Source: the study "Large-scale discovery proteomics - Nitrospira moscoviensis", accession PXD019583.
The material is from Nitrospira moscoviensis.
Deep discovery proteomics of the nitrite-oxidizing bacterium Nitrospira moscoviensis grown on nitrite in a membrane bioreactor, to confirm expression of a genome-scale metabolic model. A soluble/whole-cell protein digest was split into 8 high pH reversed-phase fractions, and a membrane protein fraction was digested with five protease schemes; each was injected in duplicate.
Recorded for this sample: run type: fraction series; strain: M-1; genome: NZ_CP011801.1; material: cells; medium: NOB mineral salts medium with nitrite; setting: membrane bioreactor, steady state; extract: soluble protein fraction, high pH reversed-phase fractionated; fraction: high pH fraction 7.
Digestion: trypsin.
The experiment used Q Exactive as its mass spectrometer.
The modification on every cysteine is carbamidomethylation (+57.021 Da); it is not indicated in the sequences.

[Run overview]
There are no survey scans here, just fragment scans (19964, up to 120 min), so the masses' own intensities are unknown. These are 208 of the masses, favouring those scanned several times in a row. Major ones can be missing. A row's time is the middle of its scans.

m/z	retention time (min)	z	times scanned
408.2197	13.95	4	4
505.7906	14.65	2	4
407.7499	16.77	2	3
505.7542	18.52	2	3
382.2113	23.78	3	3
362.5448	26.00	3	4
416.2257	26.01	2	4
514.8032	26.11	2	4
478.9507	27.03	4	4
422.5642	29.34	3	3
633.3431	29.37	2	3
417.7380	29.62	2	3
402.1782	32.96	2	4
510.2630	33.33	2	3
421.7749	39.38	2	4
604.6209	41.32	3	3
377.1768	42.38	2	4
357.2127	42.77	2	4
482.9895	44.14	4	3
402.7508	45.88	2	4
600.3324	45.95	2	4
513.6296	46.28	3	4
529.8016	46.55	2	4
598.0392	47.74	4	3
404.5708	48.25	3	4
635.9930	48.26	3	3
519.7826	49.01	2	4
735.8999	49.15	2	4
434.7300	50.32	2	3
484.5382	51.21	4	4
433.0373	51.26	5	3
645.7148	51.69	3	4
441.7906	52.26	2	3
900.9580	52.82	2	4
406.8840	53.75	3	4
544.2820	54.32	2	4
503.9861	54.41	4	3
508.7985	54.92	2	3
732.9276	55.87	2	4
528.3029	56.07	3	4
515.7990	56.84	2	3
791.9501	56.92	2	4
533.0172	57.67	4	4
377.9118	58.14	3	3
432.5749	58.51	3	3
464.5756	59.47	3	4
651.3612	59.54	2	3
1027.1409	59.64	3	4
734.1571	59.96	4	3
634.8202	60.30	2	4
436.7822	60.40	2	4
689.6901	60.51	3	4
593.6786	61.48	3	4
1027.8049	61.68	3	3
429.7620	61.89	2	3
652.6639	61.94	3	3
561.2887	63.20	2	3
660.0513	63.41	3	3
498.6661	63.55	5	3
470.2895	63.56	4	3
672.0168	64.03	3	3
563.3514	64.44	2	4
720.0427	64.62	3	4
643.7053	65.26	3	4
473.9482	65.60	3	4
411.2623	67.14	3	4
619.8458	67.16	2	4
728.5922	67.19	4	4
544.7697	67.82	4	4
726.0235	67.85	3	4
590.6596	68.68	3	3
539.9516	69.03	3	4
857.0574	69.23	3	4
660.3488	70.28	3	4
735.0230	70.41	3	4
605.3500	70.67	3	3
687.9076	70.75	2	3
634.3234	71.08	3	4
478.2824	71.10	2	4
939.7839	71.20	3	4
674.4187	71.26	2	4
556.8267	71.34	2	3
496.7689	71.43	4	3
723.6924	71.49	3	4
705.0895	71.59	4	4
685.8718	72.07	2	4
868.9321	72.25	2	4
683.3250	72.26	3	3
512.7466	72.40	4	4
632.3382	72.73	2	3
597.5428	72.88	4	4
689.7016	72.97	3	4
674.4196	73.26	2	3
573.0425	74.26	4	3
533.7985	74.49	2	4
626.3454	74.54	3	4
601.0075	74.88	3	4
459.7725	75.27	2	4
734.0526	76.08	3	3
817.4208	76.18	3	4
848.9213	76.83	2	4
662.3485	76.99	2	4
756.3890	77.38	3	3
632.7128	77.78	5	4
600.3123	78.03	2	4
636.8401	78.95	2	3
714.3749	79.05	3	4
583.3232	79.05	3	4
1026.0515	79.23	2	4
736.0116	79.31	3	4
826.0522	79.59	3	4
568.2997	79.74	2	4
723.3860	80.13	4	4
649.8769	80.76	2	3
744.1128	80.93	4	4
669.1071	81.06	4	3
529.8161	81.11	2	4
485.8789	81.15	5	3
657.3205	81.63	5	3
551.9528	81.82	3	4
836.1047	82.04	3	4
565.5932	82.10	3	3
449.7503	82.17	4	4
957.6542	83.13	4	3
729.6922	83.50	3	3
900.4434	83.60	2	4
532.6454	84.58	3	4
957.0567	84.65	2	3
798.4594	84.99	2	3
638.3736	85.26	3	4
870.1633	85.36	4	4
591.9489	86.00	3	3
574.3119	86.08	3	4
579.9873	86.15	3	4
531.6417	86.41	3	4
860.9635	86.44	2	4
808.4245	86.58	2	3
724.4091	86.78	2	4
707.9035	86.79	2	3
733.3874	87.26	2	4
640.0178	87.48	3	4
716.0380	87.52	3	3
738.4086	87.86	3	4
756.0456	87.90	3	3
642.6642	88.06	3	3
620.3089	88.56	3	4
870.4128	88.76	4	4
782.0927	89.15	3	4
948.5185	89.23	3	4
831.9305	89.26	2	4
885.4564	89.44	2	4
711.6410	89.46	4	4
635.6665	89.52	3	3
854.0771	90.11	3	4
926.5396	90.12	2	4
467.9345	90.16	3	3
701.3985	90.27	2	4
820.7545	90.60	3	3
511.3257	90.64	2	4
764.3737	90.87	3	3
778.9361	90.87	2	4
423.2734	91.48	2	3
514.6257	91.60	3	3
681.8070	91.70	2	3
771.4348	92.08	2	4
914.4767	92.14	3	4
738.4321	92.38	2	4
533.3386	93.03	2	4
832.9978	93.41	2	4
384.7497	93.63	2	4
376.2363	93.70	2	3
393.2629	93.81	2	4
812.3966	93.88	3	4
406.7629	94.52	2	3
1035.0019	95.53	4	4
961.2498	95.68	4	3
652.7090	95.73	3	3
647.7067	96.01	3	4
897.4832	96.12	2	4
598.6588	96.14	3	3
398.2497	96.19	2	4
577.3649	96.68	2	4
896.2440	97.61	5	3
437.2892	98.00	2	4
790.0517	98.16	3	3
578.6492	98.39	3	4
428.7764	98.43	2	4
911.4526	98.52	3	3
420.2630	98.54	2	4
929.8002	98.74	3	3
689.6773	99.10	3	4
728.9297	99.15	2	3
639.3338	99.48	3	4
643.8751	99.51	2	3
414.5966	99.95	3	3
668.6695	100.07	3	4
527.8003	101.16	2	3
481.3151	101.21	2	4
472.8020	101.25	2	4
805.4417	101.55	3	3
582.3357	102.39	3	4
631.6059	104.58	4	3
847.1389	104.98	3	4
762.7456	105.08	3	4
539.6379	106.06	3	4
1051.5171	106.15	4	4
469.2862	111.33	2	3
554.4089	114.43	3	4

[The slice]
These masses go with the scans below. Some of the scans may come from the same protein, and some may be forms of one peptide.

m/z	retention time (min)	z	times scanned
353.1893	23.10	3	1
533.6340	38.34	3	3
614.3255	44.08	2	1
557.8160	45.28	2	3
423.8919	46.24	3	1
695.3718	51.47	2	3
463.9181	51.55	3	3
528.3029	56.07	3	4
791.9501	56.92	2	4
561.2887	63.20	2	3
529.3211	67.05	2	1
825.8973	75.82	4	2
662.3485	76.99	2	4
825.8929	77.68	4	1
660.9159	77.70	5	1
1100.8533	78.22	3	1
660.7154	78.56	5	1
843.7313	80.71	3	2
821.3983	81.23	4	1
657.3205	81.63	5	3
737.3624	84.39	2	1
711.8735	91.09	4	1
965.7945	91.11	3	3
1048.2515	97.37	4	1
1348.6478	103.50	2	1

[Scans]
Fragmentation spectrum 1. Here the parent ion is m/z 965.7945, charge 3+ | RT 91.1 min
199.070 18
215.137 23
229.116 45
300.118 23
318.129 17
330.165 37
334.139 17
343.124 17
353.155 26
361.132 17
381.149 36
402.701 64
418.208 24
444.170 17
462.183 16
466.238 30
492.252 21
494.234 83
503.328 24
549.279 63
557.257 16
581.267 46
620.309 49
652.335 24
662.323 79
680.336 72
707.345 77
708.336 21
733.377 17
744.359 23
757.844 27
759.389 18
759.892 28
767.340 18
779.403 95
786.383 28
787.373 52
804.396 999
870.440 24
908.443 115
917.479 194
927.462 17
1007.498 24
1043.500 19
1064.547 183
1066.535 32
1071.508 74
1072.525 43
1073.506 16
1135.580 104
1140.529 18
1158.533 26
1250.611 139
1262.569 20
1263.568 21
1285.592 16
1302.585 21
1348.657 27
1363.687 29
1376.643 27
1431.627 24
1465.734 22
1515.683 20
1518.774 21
Call: GADHISVVEYSGSETLDAFIPSAGGPYR
Posterior probability: 0.99
Competing matches: none
Protein: Plastocyanin-like domain-containing protein (NITMOv2_3660, A0A0K2GHG0)
Annotation:
199.070 18 unassigned
215.137 23 int TL
229.116 45 int VE
300.118 23 int SET-H2O
318.129 17 int SET
330.165 37 int TLD
334.139 17 int DAF
343.124 17 unassigned
353.155 26 a(4)
361.132 17 int SGSE
381.149 36 b(4)
402.701 64 y(8)^2
418.208 24 y(3)-NH3
444.170 17 unassigned
462.183 16 unassigned
466.238 30 a(5)
492.252 21 y(4)
494.234 83 b(5)
503.328 24 unassigned
549.279 63 y(5)
557.257 16 unassigned
581.267 46 b(6)
620.309 49 y(6)
652.335 24 a(7)
662.323 79 b(7)-H2O
680.336 72 b(7)
707.345 77 y(7)
708.336 21 unassigned
733.377 17 unassigned
744.359 23 unassigned
757.844 27 b(15)-H2O^2
759.389 18 unassigned
759.892 28 unassigned
767.340 18 unassigned
779.403 95 b(8)
786.383 28 y(8)-H2O
787.373 52 y(8)-NH3
804.396 999 y(8)
870.440 24 unassigned
908.443 115 b(9)
917.479 194 y(9)
927.462 17 unassigned
1007.498 24 unassigned
1043.500 19 unassigned
1064.547 183 y(10)
1066.535 32 unassigned
1071.508 74 b(10)
1072.525 43 unassigned
1073.506 16 unassigned
1135.580 104 y(11)
1140.529 18 b(11)-H2O
1158.533 26 b(11)
1250.611 139 y(12)
1262.569 20 unassigned
1263.568 21 unassigned
1285.592 16 unassigned
1302.585 21 b(13)
1348.657 27 unassigned
1363.687 29 y(13)
1376.643 27 unassigned
1431.627 24 b(14)
1465.734 22 unassigned
1515.683 20 unassigned
1518.774 21 unassigned

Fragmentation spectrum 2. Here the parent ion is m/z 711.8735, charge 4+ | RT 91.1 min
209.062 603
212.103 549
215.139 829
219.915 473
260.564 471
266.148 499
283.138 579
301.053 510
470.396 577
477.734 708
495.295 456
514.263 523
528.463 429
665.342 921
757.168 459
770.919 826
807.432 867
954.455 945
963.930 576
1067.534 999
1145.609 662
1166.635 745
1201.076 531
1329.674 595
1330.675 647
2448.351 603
Call: AQGKEPPVVDPNGLIYVLHEEEAAIR
Posterior probability: 0.60
Competing matches: none
Protein: Plastocyanin-like domain-containing protein (NITMOv2_3660, A0A0K2GHG0), if the peptide is right
Annotation:
209.062 603 unassigned
212.103 549 unassigned
215.139 829 unassigned
219.915 473 unassigned
260.564 471 unassigned
266.148 499 unassigned
283.138 579 unassigned
301.053 510 unassigned
470.396 577 unassigned
477.734 708 y(8)^2
495.295 456 unassigned
514.263 523 b(5)
528.463 429 unassigned
665.342 921 y(11)^2
757.168 459 unassigned
770.919 826 unassigned
807.432 867 b(8)
954.455 945 y(8)
963.930 576 unassigned
1067.534 999 y(9)
1145.609 662 unassigned
1166.635 745 unassigned
1201.076 531 unassigned
1329.674 595 y(11)
1330.675 647 y(11) 13C
2448.351 603 unassigned

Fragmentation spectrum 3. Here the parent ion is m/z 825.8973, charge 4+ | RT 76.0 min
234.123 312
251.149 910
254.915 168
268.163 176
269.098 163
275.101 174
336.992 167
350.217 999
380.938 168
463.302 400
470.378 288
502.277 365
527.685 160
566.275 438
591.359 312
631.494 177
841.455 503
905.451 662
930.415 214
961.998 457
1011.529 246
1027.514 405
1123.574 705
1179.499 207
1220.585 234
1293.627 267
Call: IHVIGASNEQNGMFSVEKHEWPIEPFM(+15.99)R selected as M+2
Posterior probability: 0.65
Competing matches: IHVIGASNEQN(+0.98)GMFSVEKHEWPIEPFM(+15.99)R selected as M+1 (0.20)
Deamidation and a 13C precursor both add about 1 Da.
Protein: Plastocyanin-like domain-containing protein (NITMOv2_3660, A0A0K2GHG0)
Annotation (first sequence):
234.123 312 unassigned
251.149 910 b(2)
254.915 168 unassigned
268.163 176 unassigned
269.098 163 unassigned
275.101 174 unassigned
336.992 167 unassigned
350.217 999 b(3)
380.938 168 unassigned
463.302 400 b(4)
470.378 288 unassigned
502.277 365 y(4)-CH4SO
527.685 160 unassigned
566.275 438 y(4)
591.359 312 b(6)
631.494 177 unassigned
841.455 503 y(7)-CH4SO
905.451 662 y(7)
930.415 214 unassigned
961.998 457 unassigned
1011.529 246 unassigned
1027.514 405 unassigned
1123.574 705 unassigned
1179.499 207 unassigned
1220.585 234 b(12)
1293.627 267 b(23)-H2O^2

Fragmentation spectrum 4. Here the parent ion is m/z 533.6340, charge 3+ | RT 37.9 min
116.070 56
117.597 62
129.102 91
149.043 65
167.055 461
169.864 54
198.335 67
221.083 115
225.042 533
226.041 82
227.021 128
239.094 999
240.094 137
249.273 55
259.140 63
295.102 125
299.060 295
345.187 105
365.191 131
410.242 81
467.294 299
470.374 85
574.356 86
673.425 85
Call: KGLPAPM(+15.99)NTVLTAAAK
Posterior probability: 0.60
Competing matches: none
Protein: Plastocyanin-like domain-containing protein (NITMOv2_3660, A0A0K2GHG0), if the peptide is right
Annotation:
116.070 56 unassigned
117.597 62 unassigned
129.102 91 y(1)-H2O
149.043 65 unassigned
167.055 461 unassigned
169.864 54 unassigned
198.335 67 unassigned
221.083 115 unassigned
225.042 533 unassigned
226.041 82 unassigned
227.021 128 unassigned
239.094 999 unassigned
240.094 137 unassigned
249.273 55 unassigned
259.140 63 unassigned
295.102 125 unassigned
299.060 295 unassigned
345.187 105 unassigned
365.191 131 unassigned
410.242 81 unassigned
467.294 299 b(5)
470.374 85 unassigned
574.356 86 y(6)
673.425 85 y(7)

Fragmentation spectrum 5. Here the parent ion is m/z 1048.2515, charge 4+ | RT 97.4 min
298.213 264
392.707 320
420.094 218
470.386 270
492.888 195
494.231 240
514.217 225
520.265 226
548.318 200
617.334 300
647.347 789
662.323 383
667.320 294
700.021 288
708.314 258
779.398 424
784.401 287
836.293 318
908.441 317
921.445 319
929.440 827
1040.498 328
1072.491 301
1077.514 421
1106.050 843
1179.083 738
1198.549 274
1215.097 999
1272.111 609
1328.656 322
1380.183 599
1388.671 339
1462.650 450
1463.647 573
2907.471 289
Call: GADHISVVEYSGSETLDAFIPSAGGPYRLPGDYVYSNQR selected as M+2
Posterior probability: 0.90
Competing matches: none
Protein: Plastocyanin-like domain-containing protein (NITMOv2_3660, A0A0K2GHG0)
Annotation:
298.213 264 unassigned
392.707 320 unassigned
420.094 218 unassigned
470.386 270 unassigned
492.888 195 unassigned
494.231 240 b(5)
514.217 225 y(8)-NH3^2
520.265 226 unassigned
548.318 200 unassigned
617.334 300 unassigned
647.347 789 unassigned
662.323 383 b(7)-H2O
667.320 294 y(5)
700.021 288 unassigned
708.314 258 unassigned
779.398 424 b(8)
784.401 287 unassigned
836.293 318 unassigned
908.441 317 b(9)
921.445 319 y(16)^2
929.440 827 y(7)
1040.498 328 y(19)-NH3^2
1072.491 301 unassigned
1077.514 421 unassigned
1106.050 843 unassigned
1179.083 738 y(21)^2
1198.549 274 y(10)
1215.097 999 unassigned
1272.111 609 y(23)^2
1328.656 322 y(24)^2
1380.183 599 unassigned
1388.671 339 unassigned
1462.650 450 unassigned
1463.647 573 unassigned
2907.471 289 unassigned

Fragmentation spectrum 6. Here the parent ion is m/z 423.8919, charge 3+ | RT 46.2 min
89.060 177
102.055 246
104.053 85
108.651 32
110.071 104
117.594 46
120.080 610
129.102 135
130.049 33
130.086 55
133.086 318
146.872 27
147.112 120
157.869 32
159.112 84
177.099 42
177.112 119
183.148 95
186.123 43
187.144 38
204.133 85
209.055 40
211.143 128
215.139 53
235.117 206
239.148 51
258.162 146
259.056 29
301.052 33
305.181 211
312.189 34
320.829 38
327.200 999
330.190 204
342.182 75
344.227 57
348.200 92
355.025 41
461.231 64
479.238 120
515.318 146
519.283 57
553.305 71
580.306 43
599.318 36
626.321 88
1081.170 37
Call: HPIMFEPLTGK
Posterior probability: 0.99
Competing matches: none
Protein: Plastocyanin-like domain-containing protein (NITMOv2_3660, A0A0K2GHG0)
Annotation:
89.060 177 unassigned
102.055 246 immonium E
104.053 85 immonium M
108.651 32 unassigned
110.071 104 immonium H
117.594 46 unassigned
120.080 610 immonium F
129.102 135 y(1)-H2O
130.049 33 unassigned
130.086 55 y(1)-NH3
133.086 318 unassigned
146.872 27 unassigned
147.112 120 y(1)
157.869 32 unassigned
159.112 84 unassigned
177.099 42 unassigned
177.112 119 unassigned
183.148 95 int PI-CO
186.123 43 y(2)-H2O
187.144 38 int LT-CO
204.133 85 y(2)
209.055 40 unassigned
211.143 128 int PI
215.139 53 int LT
235.117 206 b(2)
239.148 51 unassigned
258.162 146 y(5)^2
259.056 29 unassigned
301.052 33 unassigned
305.181 211 y(3)
312.189 34 int PLT
320.829 38 unassigned
327.200 999 unassigned
330.190 204 b(3)-H2O
342.182 75 int PIM
344.227 57 unassigned
348.200 92 b(3)
355.025 41 unassigned
461.231 64 b(4)-H2O
479.238 120 b(4)
515.318 146 y(5)
519.283 57 unassigned
553.305 71 unassigned
580.306 43 unassigned
599.318 36 unassigned
626.321 88 unassigned
1081.170 37 unassigned

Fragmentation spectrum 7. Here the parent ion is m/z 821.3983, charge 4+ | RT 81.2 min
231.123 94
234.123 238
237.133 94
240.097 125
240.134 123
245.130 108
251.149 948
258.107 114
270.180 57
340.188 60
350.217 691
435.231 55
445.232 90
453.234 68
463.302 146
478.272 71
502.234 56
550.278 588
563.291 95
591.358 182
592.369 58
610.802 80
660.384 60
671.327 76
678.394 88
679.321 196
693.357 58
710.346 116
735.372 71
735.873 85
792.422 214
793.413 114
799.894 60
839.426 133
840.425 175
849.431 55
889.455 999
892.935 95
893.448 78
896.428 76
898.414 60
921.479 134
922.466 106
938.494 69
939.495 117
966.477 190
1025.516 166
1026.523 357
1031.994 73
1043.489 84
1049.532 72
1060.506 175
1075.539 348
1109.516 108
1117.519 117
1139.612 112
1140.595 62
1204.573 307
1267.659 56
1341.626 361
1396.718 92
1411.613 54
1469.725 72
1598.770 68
Call: IHVIGASNEQNGMFSVEKHEWPIEPFMR
Posterior probability: 0.99
Competing matches: none
Protein: Plastocyanin-like domain-containing protein (NITMOv2_3660, A0A0K2GHG0)
Annotation:
231.123 94 unassigned
234.123 238 unassigned
237.133 94 int HV
240.097 125 int EQ-H2O
240.134 123 unassigned
245.130 108 int PF
251.149 948 b(2)
258.107 114 int EQ
270.180 57 int VIG
340.188 60 int PIE
350.217 691 b(3)
435.231 55 unassigned
445.232 90 y(7)^2
453.234 68 y(3)
463.302 146 b(4)
478.272 71 unassigned
502.234 56 unassigned
550.278 588 y(4)
563.291 95 unassigned
591.358 182 b(6)
592.369 58 unassigned
610.802 80 b(12)^2
660.384 60 b(7)-H2O
671.327 76 y(10)^2
678.394 88 b(7)
679.321 196 y(5)
693.357 58 unassigned
710.346 116 unassigned
735.372 71 y(11)^2
735.873 85 y(11)^2 13C
792.422 214 b(8)
793.413 114 unassigned
799.894 60 y(12)^2
839.426 133 unassigned
840.425 175 y(13)-H2O^2
849.431 55 y(13)^2
889.455 999 y(7)
892.935 95 y(14)^2
893.448 78 unassigned
896.428 76 unassigned
898.414 60 b(17)-H2O^2
921.479 134 b(9)
922.466 106 unassigned
938.494 69 unassigned
939.495 117 unassigned
966.477 190 y(15)^2
1025.516 166 unassigned
1026.523 357 unassigned
1031.994 73 y(16)^2
1043.489 84 unassigned
1049.532 72 b(10)
1060.506 175 y(17)^2
1075.539 348 y(8)
1109.516 108 unassigned
1117.519 117 y(18)^2
1139.612 112 unassigned
1140.595 62 unassigned
1204.573 307 y(9)
1267.659 56 unassigned
1341.626 361 y(10)
1396.718 92 unassigned
1411.613 54 unassigned
1469.725 72 y(11)
1598.770 68 y(12)

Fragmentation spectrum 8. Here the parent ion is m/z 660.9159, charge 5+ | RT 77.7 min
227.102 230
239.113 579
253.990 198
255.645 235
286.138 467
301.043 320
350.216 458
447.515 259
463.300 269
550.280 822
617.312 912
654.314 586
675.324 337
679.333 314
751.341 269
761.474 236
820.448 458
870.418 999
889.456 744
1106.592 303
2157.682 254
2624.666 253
Call: IHVIGASNEQN(+0.98)GM(+15.99)FSVEKHEWPIEPFMR selected as M+1
Posterior probability: 0.45
Competing matches: IHVIGASN(+0.98)EQNGM(+15.99)FSVEKHEWPIEPFMR selected as M+1 (0.10)
Protein: Plastocyanin-like domain-containing protein (NITMOv2_3660, A0A0K2GHG0), if the peptide is right
Annotation (first sequence):
227.102 230 unassigned
239.113 579 unassigned
253.990 198 unassigned
255.645 235 unassigned
286.138 467 unassigned
301.043 320 unassigned
350.216 458 b(3)
447.515 259 unassigned
463.300 269 b(4)
550.280 822 y(4)
617.312 912 unassigned
654.314 586 unassigned
675.324 337 unassigned
679.333 314 unassigned
751.341 269 unassigned
761.474 236 unassigned
820.448 458 unassigned
870.418 999 unassigned
889.456 744 y(7)
1106.592 303 unassigned
2157.682 254 unassigned
2624.666 253 unassigned

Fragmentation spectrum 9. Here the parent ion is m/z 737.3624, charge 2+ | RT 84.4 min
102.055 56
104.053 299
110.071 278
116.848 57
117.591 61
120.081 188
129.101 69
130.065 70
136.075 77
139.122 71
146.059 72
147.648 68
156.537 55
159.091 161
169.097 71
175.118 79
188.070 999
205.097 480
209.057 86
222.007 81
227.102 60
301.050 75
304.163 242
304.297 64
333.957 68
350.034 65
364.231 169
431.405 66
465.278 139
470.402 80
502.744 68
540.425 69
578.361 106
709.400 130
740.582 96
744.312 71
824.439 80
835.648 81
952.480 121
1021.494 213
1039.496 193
Call: LLHTLMNESMVW
Posterior probability: 0.99
Competing matches: none
Protein: Plastocyanin-like domain-containing protein (NITMOv2_3660, A0A0K2GHG0)
Annotation:
102.055 56 immonium E
104.053 299 immonium M
110.071 278 immonium H
116.848 57 unassigned
117.591 61 unassigned
120.081 188 unassigned
129.101 69 unassigned
130.065 70 unassigned
136.075 77 unassigned
139.122 71 unassigned
146.059 72 unassigned
147.648 68 unassigned
156.537 55 unassigned
159.091 161 immonium W
169.097 71 unassigned
175.118 79 unassigned
188.070 999 unassigned
205.097 480 y(1)
209.057 86 unassigned
222.007 81 unassigned
227.102 60 unassigned
301.050 75 unassigned
304.163 242 y(2)
304.297 64 unassigned
333.957 68 unassigned
350.034 65 unassigned
364.231 169 b(3)
431.405 66 unassigned
465.278 139 b(4)
470.402 80 unassigned
502.744 68 unassigned
540.425 69 unassigned
578.361 106 b(5)
709.400 130 b(6)
740.582 96 unassigned
744.312 71 unassigned
824.439 80 unassigned
835.648 81 unassigned
952.480 121 b(8)
1021.494 213 unassigned
1039.496 193 unassigned

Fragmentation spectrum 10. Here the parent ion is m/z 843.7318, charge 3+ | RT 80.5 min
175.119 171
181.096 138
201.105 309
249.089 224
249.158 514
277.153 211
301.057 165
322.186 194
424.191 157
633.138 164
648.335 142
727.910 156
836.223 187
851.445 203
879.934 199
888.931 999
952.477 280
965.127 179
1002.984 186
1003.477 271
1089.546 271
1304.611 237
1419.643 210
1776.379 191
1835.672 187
Call: LYM(+15.99)TPMPFLN(+0.98)GGTHTTGSGLNFR
Posterior probability: 0.95
Competing matches: none
Protein: Plastocyanin-like domain-containing protein (NITMOv2_3660, A0A0K2GHG0)
Annotation:
175.119 171 y(1)
181.096 138 unassigned
201.105 309 unassigned
249.089 224 int M(+15.99)T
249.158 514 a(2)
277.153 211 b(2)
301.057 165 unassigned
322.186 194 y(2)
424.191 157 b(3)
633.138 164 unassigned
648.335 142 unassigned
727.910 156 unassigned
836.223 187 unassigned
851.445 203 y(8)
879.934 199 y(17)-H2O^2
888.931 999 y(17)^2
952.477 280 y(9)
965.127 179 unassigned
1002.984 186 y(19)^2
1003.477 271 y(19)^2 13C
1089.546 271 y(10)
1304.611 237 y(13)
1419.643 210 y(14)
1776.379 191 unassigned
1835.672 187 unassigned

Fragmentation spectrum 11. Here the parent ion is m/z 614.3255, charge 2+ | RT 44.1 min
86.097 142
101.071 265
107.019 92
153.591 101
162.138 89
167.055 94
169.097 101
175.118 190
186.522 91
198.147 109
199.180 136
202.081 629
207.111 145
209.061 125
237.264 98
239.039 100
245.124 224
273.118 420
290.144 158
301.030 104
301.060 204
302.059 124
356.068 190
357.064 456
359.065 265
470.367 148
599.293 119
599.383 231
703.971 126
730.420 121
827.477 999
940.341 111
Call: SGGAQPMPLTLR
Posterior probability: 0.99
Competing matches: none
Protein: Plastocyanin-like domain-containing protein (NITMOv2_3660, A0A0K2GHG0)
Annotation:
86.097 142 immonium L/I
101.071 265 immonium Q
107.019 92 unassigned
153.591 101 unassigned
162.138 89 unassigned
167.055 94 unassigned
169.097 101 unassigned
175.118 190 y(1)
186.522 91 unassigned
198.147 109 unassigned
199.180 136 unassigned
202.081 629 b(3)
207.111 145 unassigned
209.061 125 unassigned
237.264 98 unassigned
239.039 100 unassigned
245.124 224 a(4)
273.118 420 b(4)
290.144 158 unassigned
301.030 104 unassigned
301.060 204 unassigned
302.059 124 unassigned
356.068 190 unassigned
357.064 456 unassigned
359.065 265 unassigned
470.367 148 unassigned
599.293 119 unassigned
599.383 231 y(5)
703.971 126 unassigned
730.420 121 y(6)
827.477 999 y(7)
940.341 111 unassigned

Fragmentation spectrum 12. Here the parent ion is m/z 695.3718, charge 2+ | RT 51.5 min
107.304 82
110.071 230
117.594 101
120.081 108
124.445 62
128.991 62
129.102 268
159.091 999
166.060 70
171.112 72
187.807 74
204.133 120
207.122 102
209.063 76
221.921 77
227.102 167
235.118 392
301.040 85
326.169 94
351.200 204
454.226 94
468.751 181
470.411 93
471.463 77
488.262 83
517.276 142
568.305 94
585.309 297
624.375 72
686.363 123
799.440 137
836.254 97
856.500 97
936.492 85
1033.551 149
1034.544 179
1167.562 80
Call: VAWPHLTPHFGK
Posterior probability: 0.99
Competing matches: none
Protein: Plastocyanin-like domain-containing protein (NITMOv2_3660, A0A0K2GHG0)
Annotation:
107.304 82 unassigned
110.071 230 immonium H
117.594 101 unassigned
120.081 108 immonium F
124.445 62 unassigned
128.991 62 unassigned
129.102 268 y(1)-H2O
159.091 999 immonium W
166.060 70 unassigned
171.112 72 b(2)
187.807 74 unassigned
204.133 120 y(2)
207.122 102 int PH-CO
209.063 76 unassigned
221.921 77 unassigned
227.102 167 unassigned
235.118 392 int PH
301.040 85 unassigned
326.169 94 unassigned
351.200 204 y(3)
454.226 94 unassigned
468.751 181 y(8)^2
470.411 93 unassigned
471.463 77 unassigned
488.262 83 y(4)
517.276 142 y(9)^2
568.305 94 unassigned
585.309 297 y(5)
624.375 72 unassigned
686.363 123 y(6)
799.440 137 y(7)
836.254 97 unassigned
856.500 97 unassigned
936.492 85 y(8)
1033.551 149 y(9)
1034.544 179 unassigned
1167.562 80 unassigned

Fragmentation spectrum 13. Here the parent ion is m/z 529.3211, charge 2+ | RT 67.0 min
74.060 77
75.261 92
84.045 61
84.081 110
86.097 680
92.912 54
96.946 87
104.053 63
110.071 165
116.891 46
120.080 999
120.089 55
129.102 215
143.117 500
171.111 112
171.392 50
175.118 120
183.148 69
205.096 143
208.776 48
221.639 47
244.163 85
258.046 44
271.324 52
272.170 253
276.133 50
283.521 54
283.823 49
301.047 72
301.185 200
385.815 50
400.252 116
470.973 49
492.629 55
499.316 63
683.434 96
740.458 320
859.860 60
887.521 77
Call: GLFGAIVVGPK
Posterior probability: 0.99
Competing matches: none
Protein: Plastocyanin-like domain-containing protein (NITMOv2_3660, A0A0K2GHG0)
Annotation:
74.060 77 unassigned
75.261 92 unassigned
84.045 61 unassigned
84.081 110 immonium K-NH3
86.097 680 immonium L/I
92.912 54 unassigned
96.946 87 unassigned
104.053 63 unassigned
110.071 165 unassigned
116.891 46 unassigned
120.080 999 immonium F
120.089 55 unassigned
129.102 215 y(1)-H2O
143.117 500 a(2)
171.111 112 b(2)
171.392 50 unassigned
175.118 120 unassigned
183.148 69 unassigned
205.096 143 int FG
208.776 48 unassigned
221.639 47 unassigned
244.163 85 y(2)
258.046 44 unassigned
271.324 52 unassigned
272.170 253 unassigned
276.133 50 int FGA
283.521 54 unassigned
283.823 49 unassigned
301.047 72 unassigned
301.185 200 y(3)
385.815 50 unassigned
400.252 116 y(4)
470.973 49 unassigned
492.629 55 unassigned
499.316 63 y(5)
683.434 96 y(7)
740.458 320 y(8)
859.860 60 unassigned
887.521 77 y(9)

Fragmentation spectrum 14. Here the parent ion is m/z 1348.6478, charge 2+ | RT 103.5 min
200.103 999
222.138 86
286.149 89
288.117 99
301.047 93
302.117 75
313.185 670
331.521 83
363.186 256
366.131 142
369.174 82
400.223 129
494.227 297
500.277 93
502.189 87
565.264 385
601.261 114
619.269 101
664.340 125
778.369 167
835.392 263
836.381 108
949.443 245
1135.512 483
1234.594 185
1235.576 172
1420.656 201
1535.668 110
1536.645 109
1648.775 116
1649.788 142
Call: AQIVSYDATVLDWVWNGNVAMSEK
Posterior probability: 0.99
Competing matches: none
Protein: Plastocyanin-like domain-containing protein (NITMOv2_3660, A0A0K2GHG0)
Annotation:
200.103 999 b(2)
222.138 86 unassigned
286.149 89 unassigned
288.117 99 int DAT
301.047 93 unassigned
302.117 75 unassigned
313.185 670 b(3)
331.521 83 unassigned
363.186 256 y(3)
366.131 142 int SYD
369.174 82 unassigned
400.223 129 unassigned
494.227 297 y(4)
500.277 93 unassigned
502.189 87 unassigned
565.264 385 y(5)
601.261 114 unassigned
619.269 101 unassigned
664.340 125 y(6)
778.369 167 y(7)
835.392 263 y(8)
836.381 108 unassigned
949.443 245 y(9)
1135.512 483 y(10)
1234.594 185 y(11)
1235.576 172 unassigned
1420.656 201 y(12)
1535.668 110 y(13)
1536.645 109 unassigned
1648.775 116 y(14)
1649.788 142 y(14) 13C

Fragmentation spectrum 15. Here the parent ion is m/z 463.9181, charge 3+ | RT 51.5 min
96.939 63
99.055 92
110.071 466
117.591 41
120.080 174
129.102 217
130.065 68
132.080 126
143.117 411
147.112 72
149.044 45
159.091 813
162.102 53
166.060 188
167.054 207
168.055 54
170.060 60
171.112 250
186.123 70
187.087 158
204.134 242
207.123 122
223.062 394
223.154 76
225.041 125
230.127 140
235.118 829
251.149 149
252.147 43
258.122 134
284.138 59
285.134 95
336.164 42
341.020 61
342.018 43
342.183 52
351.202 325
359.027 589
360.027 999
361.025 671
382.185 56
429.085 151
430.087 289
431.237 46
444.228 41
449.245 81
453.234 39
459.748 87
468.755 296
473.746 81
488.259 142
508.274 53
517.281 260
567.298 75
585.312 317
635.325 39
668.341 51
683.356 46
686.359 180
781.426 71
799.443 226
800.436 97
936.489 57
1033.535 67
Same neutral mass as scan 12, in a different charge state and at about the same time. Recurring here: that scan's y(2), y(3), y(4), y(5), y(6), y(7), y(8)^2 and y(9)^2.
Call: VAWPHLTPHFGK
Posterior probability: 0.99
Competing matches: none
Protein: Plastocyanin-like domain-containing protein (NITMOv2_3660, A0A0K2GHG0)
Annotation:
96.939 63 unassigned
99.055 92 unassigned
110.071 466 immonium H
117.591 41 unassigned
120.080 174 immonium F
129.102 217 y(1)-H2O
130.065 68 unassigned
132.080 126 unassigned
143.117 411 a(2)
147.112 72 y(1)
149.044 45 unassigned
159.091 813 immonium W
162.102 53 unassigned
166.060 188 unassigned
167.054 207 unassigned
168.055 54 unassigned
170.060 60 unassigned
171.112 250 b(2)
186.123 70 y(2)-H2O
187.087 158 unassigned
204.134 242 y(2)
207.123 122 unassigned
223.062 394 unassigned
223.154 76 unassigned
225.041 125 unassigned
230.127 140 unassigned
235.118 829 unassigned
251.149 149 unassigned
252.147 43 unassigned
258.122 134 unassigned
284.138 59 unassigned
285.134 95 unassigned
336.164 42 int TPH
341.020 61 unassigned
342.018 43 unassigned
342.183 52 unassigned
351.202 325 y(3)
359.027 589 unassigned
360.027 999 unassigned
361.025 671 unassigned
382.185 56 int PHF
429.085 151 unassigned
430.087 289 unassigned
431.237 46 unassigned
444.228 41 unassigned
449.245 81 unassigned
453.234 39 unassigned
459.748 87 y(8)-H2O^2
468.755 296 y(8)^2
473.746 81 unassigned
488.259 142 y(4)
508.274 53 y(9)-H2O^2
517.281 260 y(9)^2
567.298 75 unassigned
585.312 317 y(5)
635.325 39 unassigned
668.341 51 unassigned
683.356 46 int PHLTPH
686.359 180 y(6)
781.426 71 y(7)-H2O
799.443 226 y(7)
800.436 97 unassigned
936.489 57 unassigned
1033.535 67 unassigned

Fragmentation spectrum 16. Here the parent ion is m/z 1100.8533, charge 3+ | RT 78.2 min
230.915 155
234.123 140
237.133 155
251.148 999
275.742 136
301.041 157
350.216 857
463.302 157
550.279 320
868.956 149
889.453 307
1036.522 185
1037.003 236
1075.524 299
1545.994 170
Call: IHVIGASNEQN(+0.98)GM(+15.99)FSVEKHEWPIEPFMR selected as M+1
Posterior probability: 0.45
Competing matches: IHVIGASN(+0.98)EQNGM(+15.99)FSVEKHEWPIEPFMR selected as M+1 (0.10)
Protein: Plastocyanin-like domain-containing protein (NITMOv2_3660, A0A0K2GHG0), if the peptide is right
Annotation (first sequence):
230.915 155 unassigned
234.123 140 unassigned
237.133 155 int HV
251.148 999 b(2)
275.742 136 unassigned
301.041 157 unassigned
350.216 857 b(3)
463.302 157 b(4)
550.279 320 y(4)
868.956 149 unassigned
889.453 307 y(7)
1036.522 185 unassigned
1037.003 236 unassigned
1075.524 299 y(8)
1545.994 170 unassigned

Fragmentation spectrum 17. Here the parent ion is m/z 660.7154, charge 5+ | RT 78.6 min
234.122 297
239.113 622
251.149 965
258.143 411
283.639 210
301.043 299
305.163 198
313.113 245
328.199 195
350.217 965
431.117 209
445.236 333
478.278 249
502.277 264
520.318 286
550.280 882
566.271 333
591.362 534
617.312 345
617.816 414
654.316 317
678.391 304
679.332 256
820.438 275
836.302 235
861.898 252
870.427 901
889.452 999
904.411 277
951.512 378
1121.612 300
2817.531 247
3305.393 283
Relative to scan 7, the neutral mass is about 16.98 Da heavier. Recurring here: that scan's b(2), b(3), b(6), b(7), y(4), y(5), y(7) and y(7)^2.
Call: IHVIGASNEQN(+0.98)GM(+15.99)FSVEKHEWPIEPFMR
Posterior probability: 0.70
Competing matches: IHVIGASN(+0.98)EQNGM(+15.99)FSVEKHEWPIEPFMR (0.10)
Protein: Plastocyanin-like domain-containing protein (NITMOv2_3660, A0A0K2GHG0)
Annotation (first sequence):
234.122 297 unassigned
239.113 622 unassigned
251.149 965 b(2)
258.143 411 int EK
283.639 210 unassigned
301.043 299 unassigned
305.163 198 unassigned
313.113 245 unassigned
328.199 195 unassigned
350.217 965 b(3)
431.117 209 unassigned
445.236 333 y(7)^2
478.278 249 unassigned
502.277 264 unassigned
520.318 286 b(5)
550.280 882 y(4)
566.271 333 unassigned
591.362 534 b(6)
617.312 345 unassigned
617.816 414 unassigned
654.316 317 unassigned
678.391 304 b(7)
679.332 256 y(5)
820.438 275 unassigned
836.302 235 unassigned
861.898 252 unassigned
870.427 901 unassigned
889.452 999 y(7)
904.411 277 unassigned
951.512 378 unassigned
1121.612 300 unassigned
2817.531 247 unassigned
3305.393 283 unassigned

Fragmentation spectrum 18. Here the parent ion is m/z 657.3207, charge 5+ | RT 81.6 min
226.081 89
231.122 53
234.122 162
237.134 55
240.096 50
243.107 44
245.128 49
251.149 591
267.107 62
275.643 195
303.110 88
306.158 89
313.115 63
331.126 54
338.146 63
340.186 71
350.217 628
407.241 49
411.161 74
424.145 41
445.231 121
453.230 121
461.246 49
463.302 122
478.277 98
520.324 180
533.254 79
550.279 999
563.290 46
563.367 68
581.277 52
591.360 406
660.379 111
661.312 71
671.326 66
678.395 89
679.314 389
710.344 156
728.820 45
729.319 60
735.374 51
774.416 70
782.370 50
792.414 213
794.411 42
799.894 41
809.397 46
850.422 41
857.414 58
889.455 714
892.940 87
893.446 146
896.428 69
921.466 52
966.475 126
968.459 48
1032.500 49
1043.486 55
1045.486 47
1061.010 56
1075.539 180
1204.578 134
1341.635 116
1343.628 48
Same neutral mass as scan 7, in a different charge state and at about the same time. Recurring here: scan 7's y(8), y(9), y(10), y(10)^2, y(11)^2, y(12)^2, y(14)^2 and y(15)^2.
Call: IHVIGASNEQNGMFSVEKHEWPIEPFMR
Posterior probability: 0.99
Competing matches: none
Protein: Plastocyanin-like domain-containing protein (NITMOv2_3660, A0A0K2GHG0)
Annotation:
226.081 89 unassigned
231.122 53 unassigned
234.122 162 unassigned
237.134 55 int HV
240.096 50 unassigned
243.107 44 int QN
245.128 49 int PF
251.149 591 b(2)
267.107 62 int HE
275.643 195 y(4)^2
303.110 88 int NGM
306.158 89 y(2)
313.115 63 int SNE-H2O
331.126 54 int SNE
338.146 63 unassigned
340.186 71 int PIE
350.217 628 b(3)
407.241 49 int HVIG
411.161 74 unassigned
424.145 41 unassigned
445.231 121 y(7)^2
453.230 121 y(3)
461.246 49 b(9)^2
463.302 122 b(4)
478.277 98 unassigned
520.324 180 b(5)
533.254 79 y(4)-NH3
550.279 999 y(4)
563.290 46 unassigned
563.367 68 a(6)
581.277 52 int KHEW
591.360 406 b(6)
660.379 111 b(7)-H2O
661.312 71 y(5)-H2O
671.326 66 y(10)^2
678.395 89 b(7)
679.314 389 y(5)
710.344 156 unassigned
728.820 45 unassigned
729.319 60 unassigned
735.374 51 y(11)^2
774.416 70 b(8)-H2O
782.370 50 unassigned
792.414 213 y(6)
794.411 42 unassigned
799.894 41 y(12)^2
809.397 46 unassigned
850.422 41 unassigned
857.414 58 unassigned
889.455 714 y(7)
892.940 87 y(14)^2
893.446 146 y(14)^2 13C
896.428 69 unassigned
921.466 52 b(9)
966.475 126 y(15)^2
968.459 48 unassigned
1032.500 49 b(10)-NH3
1043.486 55 unassigned
1045.486 47 unassigned
1061.010 56 unassigned
1075.539 180 y(8)
1204.578 134 y(9)
1341.635 116 y(10)
1343.628 48 unassigned

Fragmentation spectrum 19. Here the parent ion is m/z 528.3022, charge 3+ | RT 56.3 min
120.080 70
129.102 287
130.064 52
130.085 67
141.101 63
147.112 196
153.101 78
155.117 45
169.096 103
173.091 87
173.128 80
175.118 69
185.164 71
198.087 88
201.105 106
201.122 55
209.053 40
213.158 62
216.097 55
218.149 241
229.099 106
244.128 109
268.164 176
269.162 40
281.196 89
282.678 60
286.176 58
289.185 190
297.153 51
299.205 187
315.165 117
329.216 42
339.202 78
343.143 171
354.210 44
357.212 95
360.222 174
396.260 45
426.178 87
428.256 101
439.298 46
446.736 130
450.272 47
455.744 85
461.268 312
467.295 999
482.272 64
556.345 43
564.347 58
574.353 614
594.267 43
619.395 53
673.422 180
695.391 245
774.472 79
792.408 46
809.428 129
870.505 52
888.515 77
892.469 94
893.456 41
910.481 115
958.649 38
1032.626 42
Call: KGLPAPMNTVLTAAAK
Posterior probability: 0.99
Competing matches: none
Protein: Plastocyanin-like domain-containing protein (NITMOv2_3660, A0A0K2GHG0)
Annotation:
120.080 70 unassigned
129.102 287 y(1)-H2O
130.064 52 unassigned
130.085 67 y(1)-NH3
141.101 63 b(3)-H2O^2
147.112 196 y(1)
153.101 78 unassigned
155.117 45 unassigned
169.096 103 b(2)-NH3
173.091 87 int TA
173.128 80 unassigned
175.118 69 unassigned
185.164 71 int VL-CO
198.087 88 int NT-H2O
201.105 106 int PM-CO
201.122 55 y(2)-NH3
209.053 40 unassigned
213.158 62 int VL
216.097 55 int NT
218.149 241 y(2)
229.099 106 int PM
244.128 109 int TAA
268.164 176 int GLP
269.162 40 unassigned
281.196 89 b(3)-H2O
282.678 60 b(6)^2
286.176 58 int LTA
289.185 190 y(3)
297.153 51 int NTV-H2O
299.205 187 b(3)
315.165 117 int NTV
329.216 42 unassigned
339.202 78 int GLPA
343.143 171 int PMN
354.210 44 unassigned
357.212 95 int LTAA
360.222 174 y(4)
396.260 45 b(4)
426.178 87 unassigned
428.256 101 unassigned
439.298 46 a(5)
446.736 130 b(9)-H2O^2
450.272 47 b(5)-NH3
455.744 85 b(9)^2
461.268 312 y(5)
467.295 999 b(5)
482.272 64 unassigned
556.345 43 y(6)-H2O
564.347 58 b(6)
574.353 614 y(6)
594.267 43 unassigned
619.395 53 unassigned
673.422 180 y(7)
695.391 245 b(7)
774.472 79 y(8)
792.408 46 b(8)-NH3
809.428 129 b(8)
870.505 52 y(9)-H2O
888.515 77 y(9)
892.469 94 b(9)-H2O
893.456 41 b(9)-NH3
910.481 115 b(9)
958.649 38 unassigned
1032.626 42 unassigned

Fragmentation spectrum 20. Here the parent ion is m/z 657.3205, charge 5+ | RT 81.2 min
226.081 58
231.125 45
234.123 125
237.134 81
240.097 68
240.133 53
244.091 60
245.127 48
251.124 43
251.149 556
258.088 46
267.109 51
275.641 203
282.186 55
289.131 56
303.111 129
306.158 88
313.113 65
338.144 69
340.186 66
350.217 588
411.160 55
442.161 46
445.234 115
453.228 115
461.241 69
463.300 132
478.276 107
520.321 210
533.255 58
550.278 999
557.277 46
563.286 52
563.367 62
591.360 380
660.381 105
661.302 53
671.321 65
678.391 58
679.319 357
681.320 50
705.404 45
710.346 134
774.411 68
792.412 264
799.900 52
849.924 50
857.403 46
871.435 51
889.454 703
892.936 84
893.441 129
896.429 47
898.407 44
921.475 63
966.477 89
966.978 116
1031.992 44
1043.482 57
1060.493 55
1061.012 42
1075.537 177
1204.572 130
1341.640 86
The same precursor as scan 18 and at about the same time. The peaks in common include that scan's y(7)^2, y(8), y(9), y(10), y(10)^2, y(12)^2, y(14)^2 and y(15)^2.
Call: IHVIGASNEQNGMFSVEKHEWPIEPFMR
Posterior probability: 0.99
Competing matches: none
Protein: Plastocyanin-like domain-containing protein (NITMOv2_3660, A0A0K2GHG0)
Annotation:
226.081 58 int NE-H2O
231.125 45 unassigned
234.123 125 unassigned
237.134 81 int HV
240.097 68 unassigned
240.133 53 unassigned
244.091 60 int NE
245.127 48 int PF
251.124 43 unassigned
251.149 556 b(2)
258.088 46 unassigned
267.109 51 int HE
275.641 203 y(4)^2
282.186 55 unassigned
289.131 56 y(2)-NH3
303.111 129 int NGM
306.158 88 y(2)
313.113 65 unassigned
338.144 69 unassigned
340.186 66 int PIE
350.217 588 b(3)
411.160 55 unassigned
442.161 46 unassigned
445.234 115 y(7)^2
453.228 115 y(3)
461.241 69 b(9)^2
463.300 132 b(4)
478.276 107 unassigned
520.321 210 b(5)
533.255 58 y(4)-NH3
550.278 999 y(4)
557.277 46 unassigned
563.286 52 unassigned
563.367 62 a(6)
591.360 380 b(6)
660.381 105 b(7)-H2O
661.302 53 y(5)-H2O
671.321 65 y(10)^2
678.391 58 b(7)
679.319 357 y(5)
681.320 50 unassigned
705.404 45 unassigned
710.346 134 unassigned
774.411 68 unassigned
792.412 264 y(6)
799.900 52 y(12)^2
849.924 50 unassigned
857.403 46 unassigned
871.435 51 y(7)-H2O
889.454 703 y(7)
892.936 84 y(14)^2
893.441 129 y(14)^2 13C
896.429 47 unassigned
898.407 44 unassigned
921.475 63 b(9)
966.477 89 y(15)^2
966.978 116 y(15)^2 13C
1031.992 44 y(16)^2
1043.482 57 unassigned
1060.493 55 y(17)^2
1061.012 42 unassigned
1075.537 177 y(8)
1204.572 130 y(9)
1341.640 86 y(10)

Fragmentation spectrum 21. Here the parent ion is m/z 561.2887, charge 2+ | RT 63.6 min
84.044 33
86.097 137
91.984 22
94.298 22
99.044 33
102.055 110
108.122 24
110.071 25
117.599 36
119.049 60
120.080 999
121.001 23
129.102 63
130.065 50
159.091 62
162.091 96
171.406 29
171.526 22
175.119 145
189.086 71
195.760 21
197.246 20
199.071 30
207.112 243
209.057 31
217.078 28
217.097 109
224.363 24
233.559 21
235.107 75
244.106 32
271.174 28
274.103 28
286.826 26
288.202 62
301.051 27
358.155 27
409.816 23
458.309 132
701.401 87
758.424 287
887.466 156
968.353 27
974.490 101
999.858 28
Call: FSEGGWGIIR
Posterior probability: 0.99
Competing matches: none
Protein: Plastocyanin-like domain-containing protein (NITMOv2_3660, A0A0K2GHG0)
Annotation:
84.044 33 immonium E-H2O
86.097 137 immonium L/I
91.984 22 unassigned
94.298 22 unassigned
99.044 33 unassigned
102.055 110 immonium E
108.122 24 unassigned
110.071 25 unassigned
117.599 36 unassigned
119.049 60 unassigned
120.080 999 immonium F
121.001 23 unassigned
129.102 63 unassigned
130.065 50 unassigned
159.091 62 immonium W
162.091 96 unassigned
171.406 29 unassigned
171.526 22 unassigned
175.119 145 y(1)
189.086 71 int SE-CO
195.760 21 unassigned
197.246 20 unassigned
199.071 30 int SE-H2O
207.112 243 a(2)
209.057 31 unassigned
217.078 28 int SE
217.097 109 b(2)-H2O
224.363 24 unassigned
233.559 21 unassigned
235.107 75 b(2)
244.106 32 int GW
271.174 28 y(2)-NH3
274.103 28 int SEG
286.826 26 unassigned
288.202 62 y(2)
301.051 27 unassigned
358.155 27 unassigned
409.816 23 unassigned
458.309 132 y(4)
701.401 87 y(6)
758.424 287 y(7)
887.466 156 y(8)
968.353 27 unassigned
974.490 101 y(9)
999.858 28 unassigned

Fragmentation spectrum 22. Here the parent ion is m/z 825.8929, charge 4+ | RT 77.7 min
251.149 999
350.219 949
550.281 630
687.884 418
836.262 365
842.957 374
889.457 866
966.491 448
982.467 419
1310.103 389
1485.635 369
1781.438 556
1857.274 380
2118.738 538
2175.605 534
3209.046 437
Call: IHVIGASNEQN(+0.98)GM(+15.99)FSVEKHEWPIEPFMR selected as M+1
Posterior probability: 0.45
Competing matches: IHVIGASN(+0.98)EQNGM(+15.99)FSVEKHEWPIEPFMR selected as M+1 (0.10)
Protein: Plastocyanin-like domain-containing protein (NITMOv2_3660, A0A0K2GHG0), if the peptide is right
Annotation (first sequence):
251.149 999 b(2)
350.219 949 b(3)
550.281 630 y(4)
687.884 418 unassigned
836.262 365 unassigned
842.957 374 unassigned
889.457 866 y(7)
966.491 448 y(15)^2
982.467 419 unassigned
1310.103 389 unassigned
1485.635 369 unassigned
1781.438 556 unassigned
1857.274 380 unassigned
2118.738 538 unassigned
2175.605 534 unassigned
3209.046 437 unassigned

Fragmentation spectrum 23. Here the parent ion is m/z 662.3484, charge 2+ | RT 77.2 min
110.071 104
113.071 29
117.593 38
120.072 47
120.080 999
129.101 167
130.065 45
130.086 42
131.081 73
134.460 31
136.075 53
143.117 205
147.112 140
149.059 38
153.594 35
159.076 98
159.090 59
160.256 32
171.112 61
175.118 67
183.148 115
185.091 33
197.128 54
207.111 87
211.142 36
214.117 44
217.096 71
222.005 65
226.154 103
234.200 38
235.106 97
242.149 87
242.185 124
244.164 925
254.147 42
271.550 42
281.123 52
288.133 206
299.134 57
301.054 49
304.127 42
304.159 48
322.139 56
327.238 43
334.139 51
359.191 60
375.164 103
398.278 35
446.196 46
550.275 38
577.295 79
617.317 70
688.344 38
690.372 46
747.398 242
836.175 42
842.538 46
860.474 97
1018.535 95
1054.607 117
Call: ASFSAIGLAFDPK
Posterior probability: 0.99
Competing matches: none
Protein: Plastocyanin-like domain-containing protein (NITMOv2_3660, A0A0K2GHG0)
Annotation:
110.071 104 unassigned
113.071 29 unassigned
117.593 38 unassigned
120.072 47 unassigned
120.080 999 immonium F
129.101 167 y(1)-H2O
130.065 45 unassigned
130.086 42 y(1)-NH3
131.081 73 a(2)
134.460 31 unassigned
136.075 53 unassigned
143.117 205 int IG-CO
147.112 140 y(1)
149.059 38 unassigned
153.594 35 unassigned
159.076 98 b(2)
159.090 59 unassigned
160.256 32 unassigned
171.112 61 int IG
175.118 67 unassigned
183.148 115 unassigned
185.091 33 unassigned
197.128 54 unassigned
207.111 87 int SF-CO
211.142 36 unassigned
214.117 44 unassigned
217.096 71 int SF-H2O
222.005 65 unassigned
226.154 103 y(2)-H2O
234.200 38 unassigned
235.106 97 int SF
242.149 87 int AIG
242.185 124 unassigned
244.164 925 y(2)
254.147 42 unassigned
271.550 42 unassigned
281.123 52 unassigned
288.133 206 b(3)-H2O
299.134 57 unassigned
301.054 49 unassigned
304.127 42 int SFS-H2O
304.159 48 unassigned
322.139 56 int SFS
327.238 43 unassigned
334.139 51 int AFD
359.191 60 y(3)
375.164 103 b(4)-H2O
398.278 35 unassigned
446.196 46 b(5)-H2O
550.275 38 unassigned
577.295 79 b(6)
617.317 70 unassigned
688.344 38 unassigned
690.372 46 y(6)
747.398 242 b(8)
836.175 42 unassigned
842.538 46 unassigned
860.474 97 unassigned
1018.535 95 unassigned
1054.607 117 unassigned

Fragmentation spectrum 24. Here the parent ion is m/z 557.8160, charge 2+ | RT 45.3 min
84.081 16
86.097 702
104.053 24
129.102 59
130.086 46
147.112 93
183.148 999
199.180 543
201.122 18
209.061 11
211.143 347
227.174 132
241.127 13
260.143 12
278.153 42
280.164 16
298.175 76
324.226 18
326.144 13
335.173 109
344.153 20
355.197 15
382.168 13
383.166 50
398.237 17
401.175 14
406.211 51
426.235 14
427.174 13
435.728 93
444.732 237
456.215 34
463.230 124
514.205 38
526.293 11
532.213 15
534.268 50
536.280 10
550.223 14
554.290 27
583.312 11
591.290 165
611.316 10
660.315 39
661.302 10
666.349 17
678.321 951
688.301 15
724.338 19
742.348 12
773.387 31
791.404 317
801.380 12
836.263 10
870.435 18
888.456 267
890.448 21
Call: LLPLSGAGAGMK
Posterior probability: 0.99
Competing matches: none
Protein: Plastocyanin-like domain-containing protein (NITMOv2_3660, A0A0K2GHG0)
Annotation:
84.081 16 immonium K-NH3
86.097 702 immonium L/I
104.053 24 immonium M
129.102 59 y(1)-H2O
130.086 46 y(1)-NH3
147.112 93 y(1)
183.148 999 int LP-CO
199.180 543 a(2)
201.122 18 int LS
209.061 11 unassigned
211.143 347 int LP
227.174 132 b(2)
241.127 13 unassigned
260.143 12 y(2)-H2O
278.153 42 y(2)
280.164 16 int PLS-H2O
298.175 76 int PLS
324.226 18 b(3)
326.144 13 unassigned
335.173 109 y(3)
344.153 20 unassigned
355.197 15 int PLSG
382.168 13 unassigned
383.166 50 unassigned
398.237 17 unassigned
401.175 14 unassigned
406.211 51 y(4)
426.235 14 int PLSGA
427.174 13 unassigned
435.728 93 y(10)-H2O^2
444.732 237 y(10)^2
456.215 34 unassigned
463.230 124 y(5)
514.205 38 unassigned
526.293 11 unassigned
532.213 15 unassigned
534.268 50 y(6)
536.280 10 unassigned
550.223 14 unassigned
554.290 27 unassigned
583.312 11 unassigned
591.290 165 y(7)
611.316 10 unassigned
660.315 39 y(8)-H2O
661.302 10 unassigned
666.349 17 unassigned
678.321 951 y(8)
688.301 15 unassigned
724.338 19 unassigned
742.348 12 unassigned
773.387 31 y(9)-H2O
791.404 317 y(9)
801.380 12 unassigned
836.263 10 unassigned
870.435 18 unassigned
888.456 267 y(10)
890.448 21 unassigned

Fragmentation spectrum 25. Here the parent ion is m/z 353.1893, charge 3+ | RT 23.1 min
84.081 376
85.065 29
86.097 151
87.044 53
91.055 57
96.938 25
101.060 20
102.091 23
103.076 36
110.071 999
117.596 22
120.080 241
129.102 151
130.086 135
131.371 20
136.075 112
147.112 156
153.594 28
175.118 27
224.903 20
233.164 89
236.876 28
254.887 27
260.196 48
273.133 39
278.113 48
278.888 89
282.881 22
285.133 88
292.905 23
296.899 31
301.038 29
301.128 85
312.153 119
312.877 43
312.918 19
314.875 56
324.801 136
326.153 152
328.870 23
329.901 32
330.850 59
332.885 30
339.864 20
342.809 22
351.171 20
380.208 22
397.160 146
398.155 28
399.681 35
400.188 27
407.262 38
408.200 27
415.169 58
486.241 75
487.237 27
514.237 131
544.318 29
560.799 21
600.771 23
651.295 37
Call: HYNVHFIK
Posterior probability: 0.99
Competing matches: none
Protein: Plastocyanin-like domain-containing protein (NITMOv2_3660, A0A0K2GHG0)
Annotation:
84.081 376 immonium K-NH3
85.065 29 unassigned
86.097 151 immonium L/I
87.044 53 unassigned
91.055 57 unassigned
96.938 25 unassigned
101.060 20 unassigned
102.091 23 unassigned
103.076 36 unassigned
110.071 999 immonium H
117.596 22 unassigned
120.080 241 immonium F
129.102 151 y(1)-H2O
130.086 135 y(1)-NH3
131.371 20 unassigned
136.075 112 immonium Y
147.112 156 y(1)
153.594 28 unassigned
175.118 27 unassigned
224.903 20 unassigned
233.164 89 unassigned
236.876 28 unassigned
254.887 27 unassigned
260.196 48 y(2)
273.133 39 a(2)
278.113 48 int YN
278.888 89 unassigned
282.881 22 unassigned
285.133 88 int HF
292.905 23 unassigned
296.899 31 unassigned
301.038 29 unassigned
301.128 85 b(2)
312.153 119 unassigned
312.877 43 unassigned
312.918 19 unassigned
314.875 56 unassigned
324.801 136 unassigned
326.153 152 b(5)^2
328.870 23 unassigned
329.901 32 unassigned
330.850 59 unassigned
332.885 30 unassigned
339.864 20 unassigned
342.809 22 unassigned
351.171 20 unassigned
380.208 22 unassigned
397.160 146 b(3)-H2O
398.155 28 unassigned
399.681 35 b(6)^2
400.188 27 unassigned
407.262 38 y(3)
408.200 27 unassigned
415.169 58 b(3)
486.241 75 a(4)
487.237 27 unassigned
514.237 131 b(4)
544.318 29 y(4)
560.799 21 unassigned
600.771 23 unassigned
651.295 37 b(5)

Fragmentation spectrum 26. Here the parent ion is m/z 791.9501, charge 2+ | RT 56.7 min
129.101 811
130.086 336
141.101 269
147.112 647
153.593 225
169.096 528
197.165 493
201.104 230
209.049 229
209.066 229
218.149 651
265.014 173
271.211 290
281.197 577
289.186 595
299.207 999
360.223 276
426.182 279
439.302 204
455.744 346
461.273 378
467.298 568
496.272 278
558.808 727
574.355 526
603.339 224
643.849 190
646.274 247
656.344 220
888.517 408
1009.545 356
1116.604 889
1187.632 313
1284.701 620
The same neutral mass as scan 19, at another charge and at about the same time. The peaks in common include that scan's b(9)^2, y(1), y(2), y(3), y(4), y(5), y(6) and y(9).
Call: KGLPAPMNTVLTAAAK
Posterior probability: 0.99
Competing matches: none
Protein: Plastocyanin-like domain-containing protein (NITMOv2_3660, A0A0K2GHG0)
Annotation:
129.101 811 y(1)-H2O
130.086 336 y(1)-NH3
141.101 269 unassigned
147.112 647 y(1)
153.593 225 unassigned
169.096 528 b(2)-NH3
197.165 493 unassigned
201.104 230 unassigned
209.049 229 unassigned
209.066 229 unassigned
218.149 651 y(2)
265.014 173 unassigned
271.211 290 a(3)
281.197 577 b(3)-H2O
289.186 595 y(3)
299.207 999 b(3)
360.223 276 y(4)
426.182 279 unassigned
439.302 204 a(5)
455.744 346 b(9)^2
461.273 378 y(5)
467.298 568 b(5)
496.272 278 b(10)-H2O^2
558.808 727 y(11)^2
574.355 526 y(6)
603.339 224 b(12)-H2O^2
643.849 190 unassigned
646.274 247 unassigned
656.344 220 int PMNTVL
888.517 408 y(9)
1009.545 356 b(10)
1116.604 889 y(11)
1187.632 313 y(12)
1284.701 620 y(13)

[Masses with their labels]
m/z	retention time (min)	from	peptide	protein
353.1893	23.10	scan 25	HYNVHFIK	Plastocyanin-like domain-containing protein (A0A0K2GHG0)
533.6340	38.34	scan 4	KGLPAPM(+15.99)NTVLTAAAK (uncertain)	Plastocyanin-like domain-containing protein (A0A0K2GHG0), if the peptide is right
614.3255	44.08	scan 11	SGGAQPMPLTLR	Plastocyanin-like domain-containing protein (A0A0K2GHG0)
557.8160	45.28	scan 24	LLPLSGAGAGMK	Plastocyanin-like domain-containing protein (A0A0K2GHG0)
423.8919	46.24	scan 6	HPIMFEPLTGK	Plastocyanin-like domain-containing protein (A0A0K2GHG0)
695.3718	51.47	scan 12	VAWPHLTPHFGK	Plastocyanin-like domain-containing protein (A0A0K2GHG0)
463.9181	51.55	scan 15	VAWPHLTPHFGK	Plastocyanin-like domain-containing protein (A0A0K2GHG0)
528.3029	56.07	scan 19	KGLPAPMNTVLTAAAK	Plastocyanin-like domain-containing protein (A0A0K2GHG0)
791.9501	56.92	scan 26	KGLPAPMNTVLTAAAK	Plastocyanin-like domain-containing protein (A0A0K2GHG0)
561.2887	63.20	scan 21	FSEGGWGIIR	Plastocyanin-like domain-containing protein (A0A0K2GHG0)
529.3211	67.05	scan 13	GLFGAIVVGPK	Plastocyanin-like domain-containing protein (A0A0K2GHG0)
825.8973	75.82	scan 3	IHVIGASNEQNGMFSVEKHEWPIEPFM(+15.99)R selected as M+2 (uncertain)	Plastocyanin-like domain-containing protein (A0A0K2GHG0)
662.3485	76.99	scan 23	ASFSAIGLAFDPK	Plastocyanin-like domain-containing protein (A0A0K2GHG0)
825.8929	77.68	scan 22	IHVIGASNEQN(+0.98)GM(+15.99)FSVEKHEWPIEPFMR selected as M+1 (only a guess)	Plastocyanin-like domain-containing protein (A0A0K2GHG0), if the peptide is right
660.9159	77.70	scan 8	IHVIGASNEQN(+0.98)GM(+15.99)FSVEKHEWPIEPFMR selected as M+1 (only a guess)	Plastocyanin-like domain-containing protein (A0A0K2GHG0), if the peptide is right
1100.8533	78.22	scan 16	IHVIGASNEQN(+0.98)GM(+15.99)FSVEKHEWPIEPFMR selected as M+1 (only a guess)	Plastocyanin-like domain-containing protein (A0A0K2GHG0), if the peptide is right
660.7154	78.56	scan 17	IHVIGASNEQN(+0.98)GM(+15.99)FSVEKHEWPIEPFMR (uncertain)	Plastocyanin-like domain-containing protein (A0A0K2GHG0)
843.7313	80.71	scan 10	LYM(+15.99)TPMPFLN(+0.98)GGTHTTGSGLNFR	Plastocyanin-like domain-containing protein (A0A0K2GHG0)
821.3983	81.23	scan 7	IHVIGASNEQNGMFSVEKHEWPIEPFMR	Plastocyanin-like domain-containing protein (A0A0K2GHG0)
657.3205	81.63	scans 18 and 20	IHVIGASNEQNGMFSVEKHEWPIEPFMR	Plastocyanin-like domain-containing protein (A0A0K2GHG0)
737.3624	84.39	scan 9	LLHTLMNESMVW	Plastocyanin-like domain-containing protein (A0A0K2GHG0)
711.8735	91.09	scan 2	AQGKEPPVVDPNGLIYVLHEEEAAIR (uncertain)	Plastocyanin-like domain-containing protein (A0A0K2GHG0), if the peptide is right
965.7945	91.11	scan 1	GADHISVVEYSGSETLDAFIPSAGGPYR	Plastocyanin-like domain-containing protein (A0A0K2GHG0)
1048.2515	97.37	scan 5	GADHISVVEYSGSETLDAFIPSAGGPYRLPGDYVYSNQR selected as M+2	Plastocyanin-like domain-containing protein (A0A0K2GHG0)
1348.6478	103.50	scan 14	AQIVSYDATVLDWVWNGNVAMSEK	Plastocyanin-like domain-containing protein (A0A0K2GHG0)

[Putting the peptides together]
- Scans 1, 3, 5, 6, 7, 9, 10, 11, 12, 13, 14, 15, 17, 18, 19, 20, 21, 23, 24, 25 and 26: 15 peptides of Plastocyanin-like domain-containing protein (NITMOv2_3660, A0A0K2GHG0). These scans cover residues 621-644, 662-684, 733-740, 852-867, 1050-1072, 1115-1126, 1183-1192, 1278-1289, 1309-1321, 1373-1383, 1499-1565 and 1587-1598 of its 1614 residues. Scans 2, 4, 8, 16 and 22 may belong here too.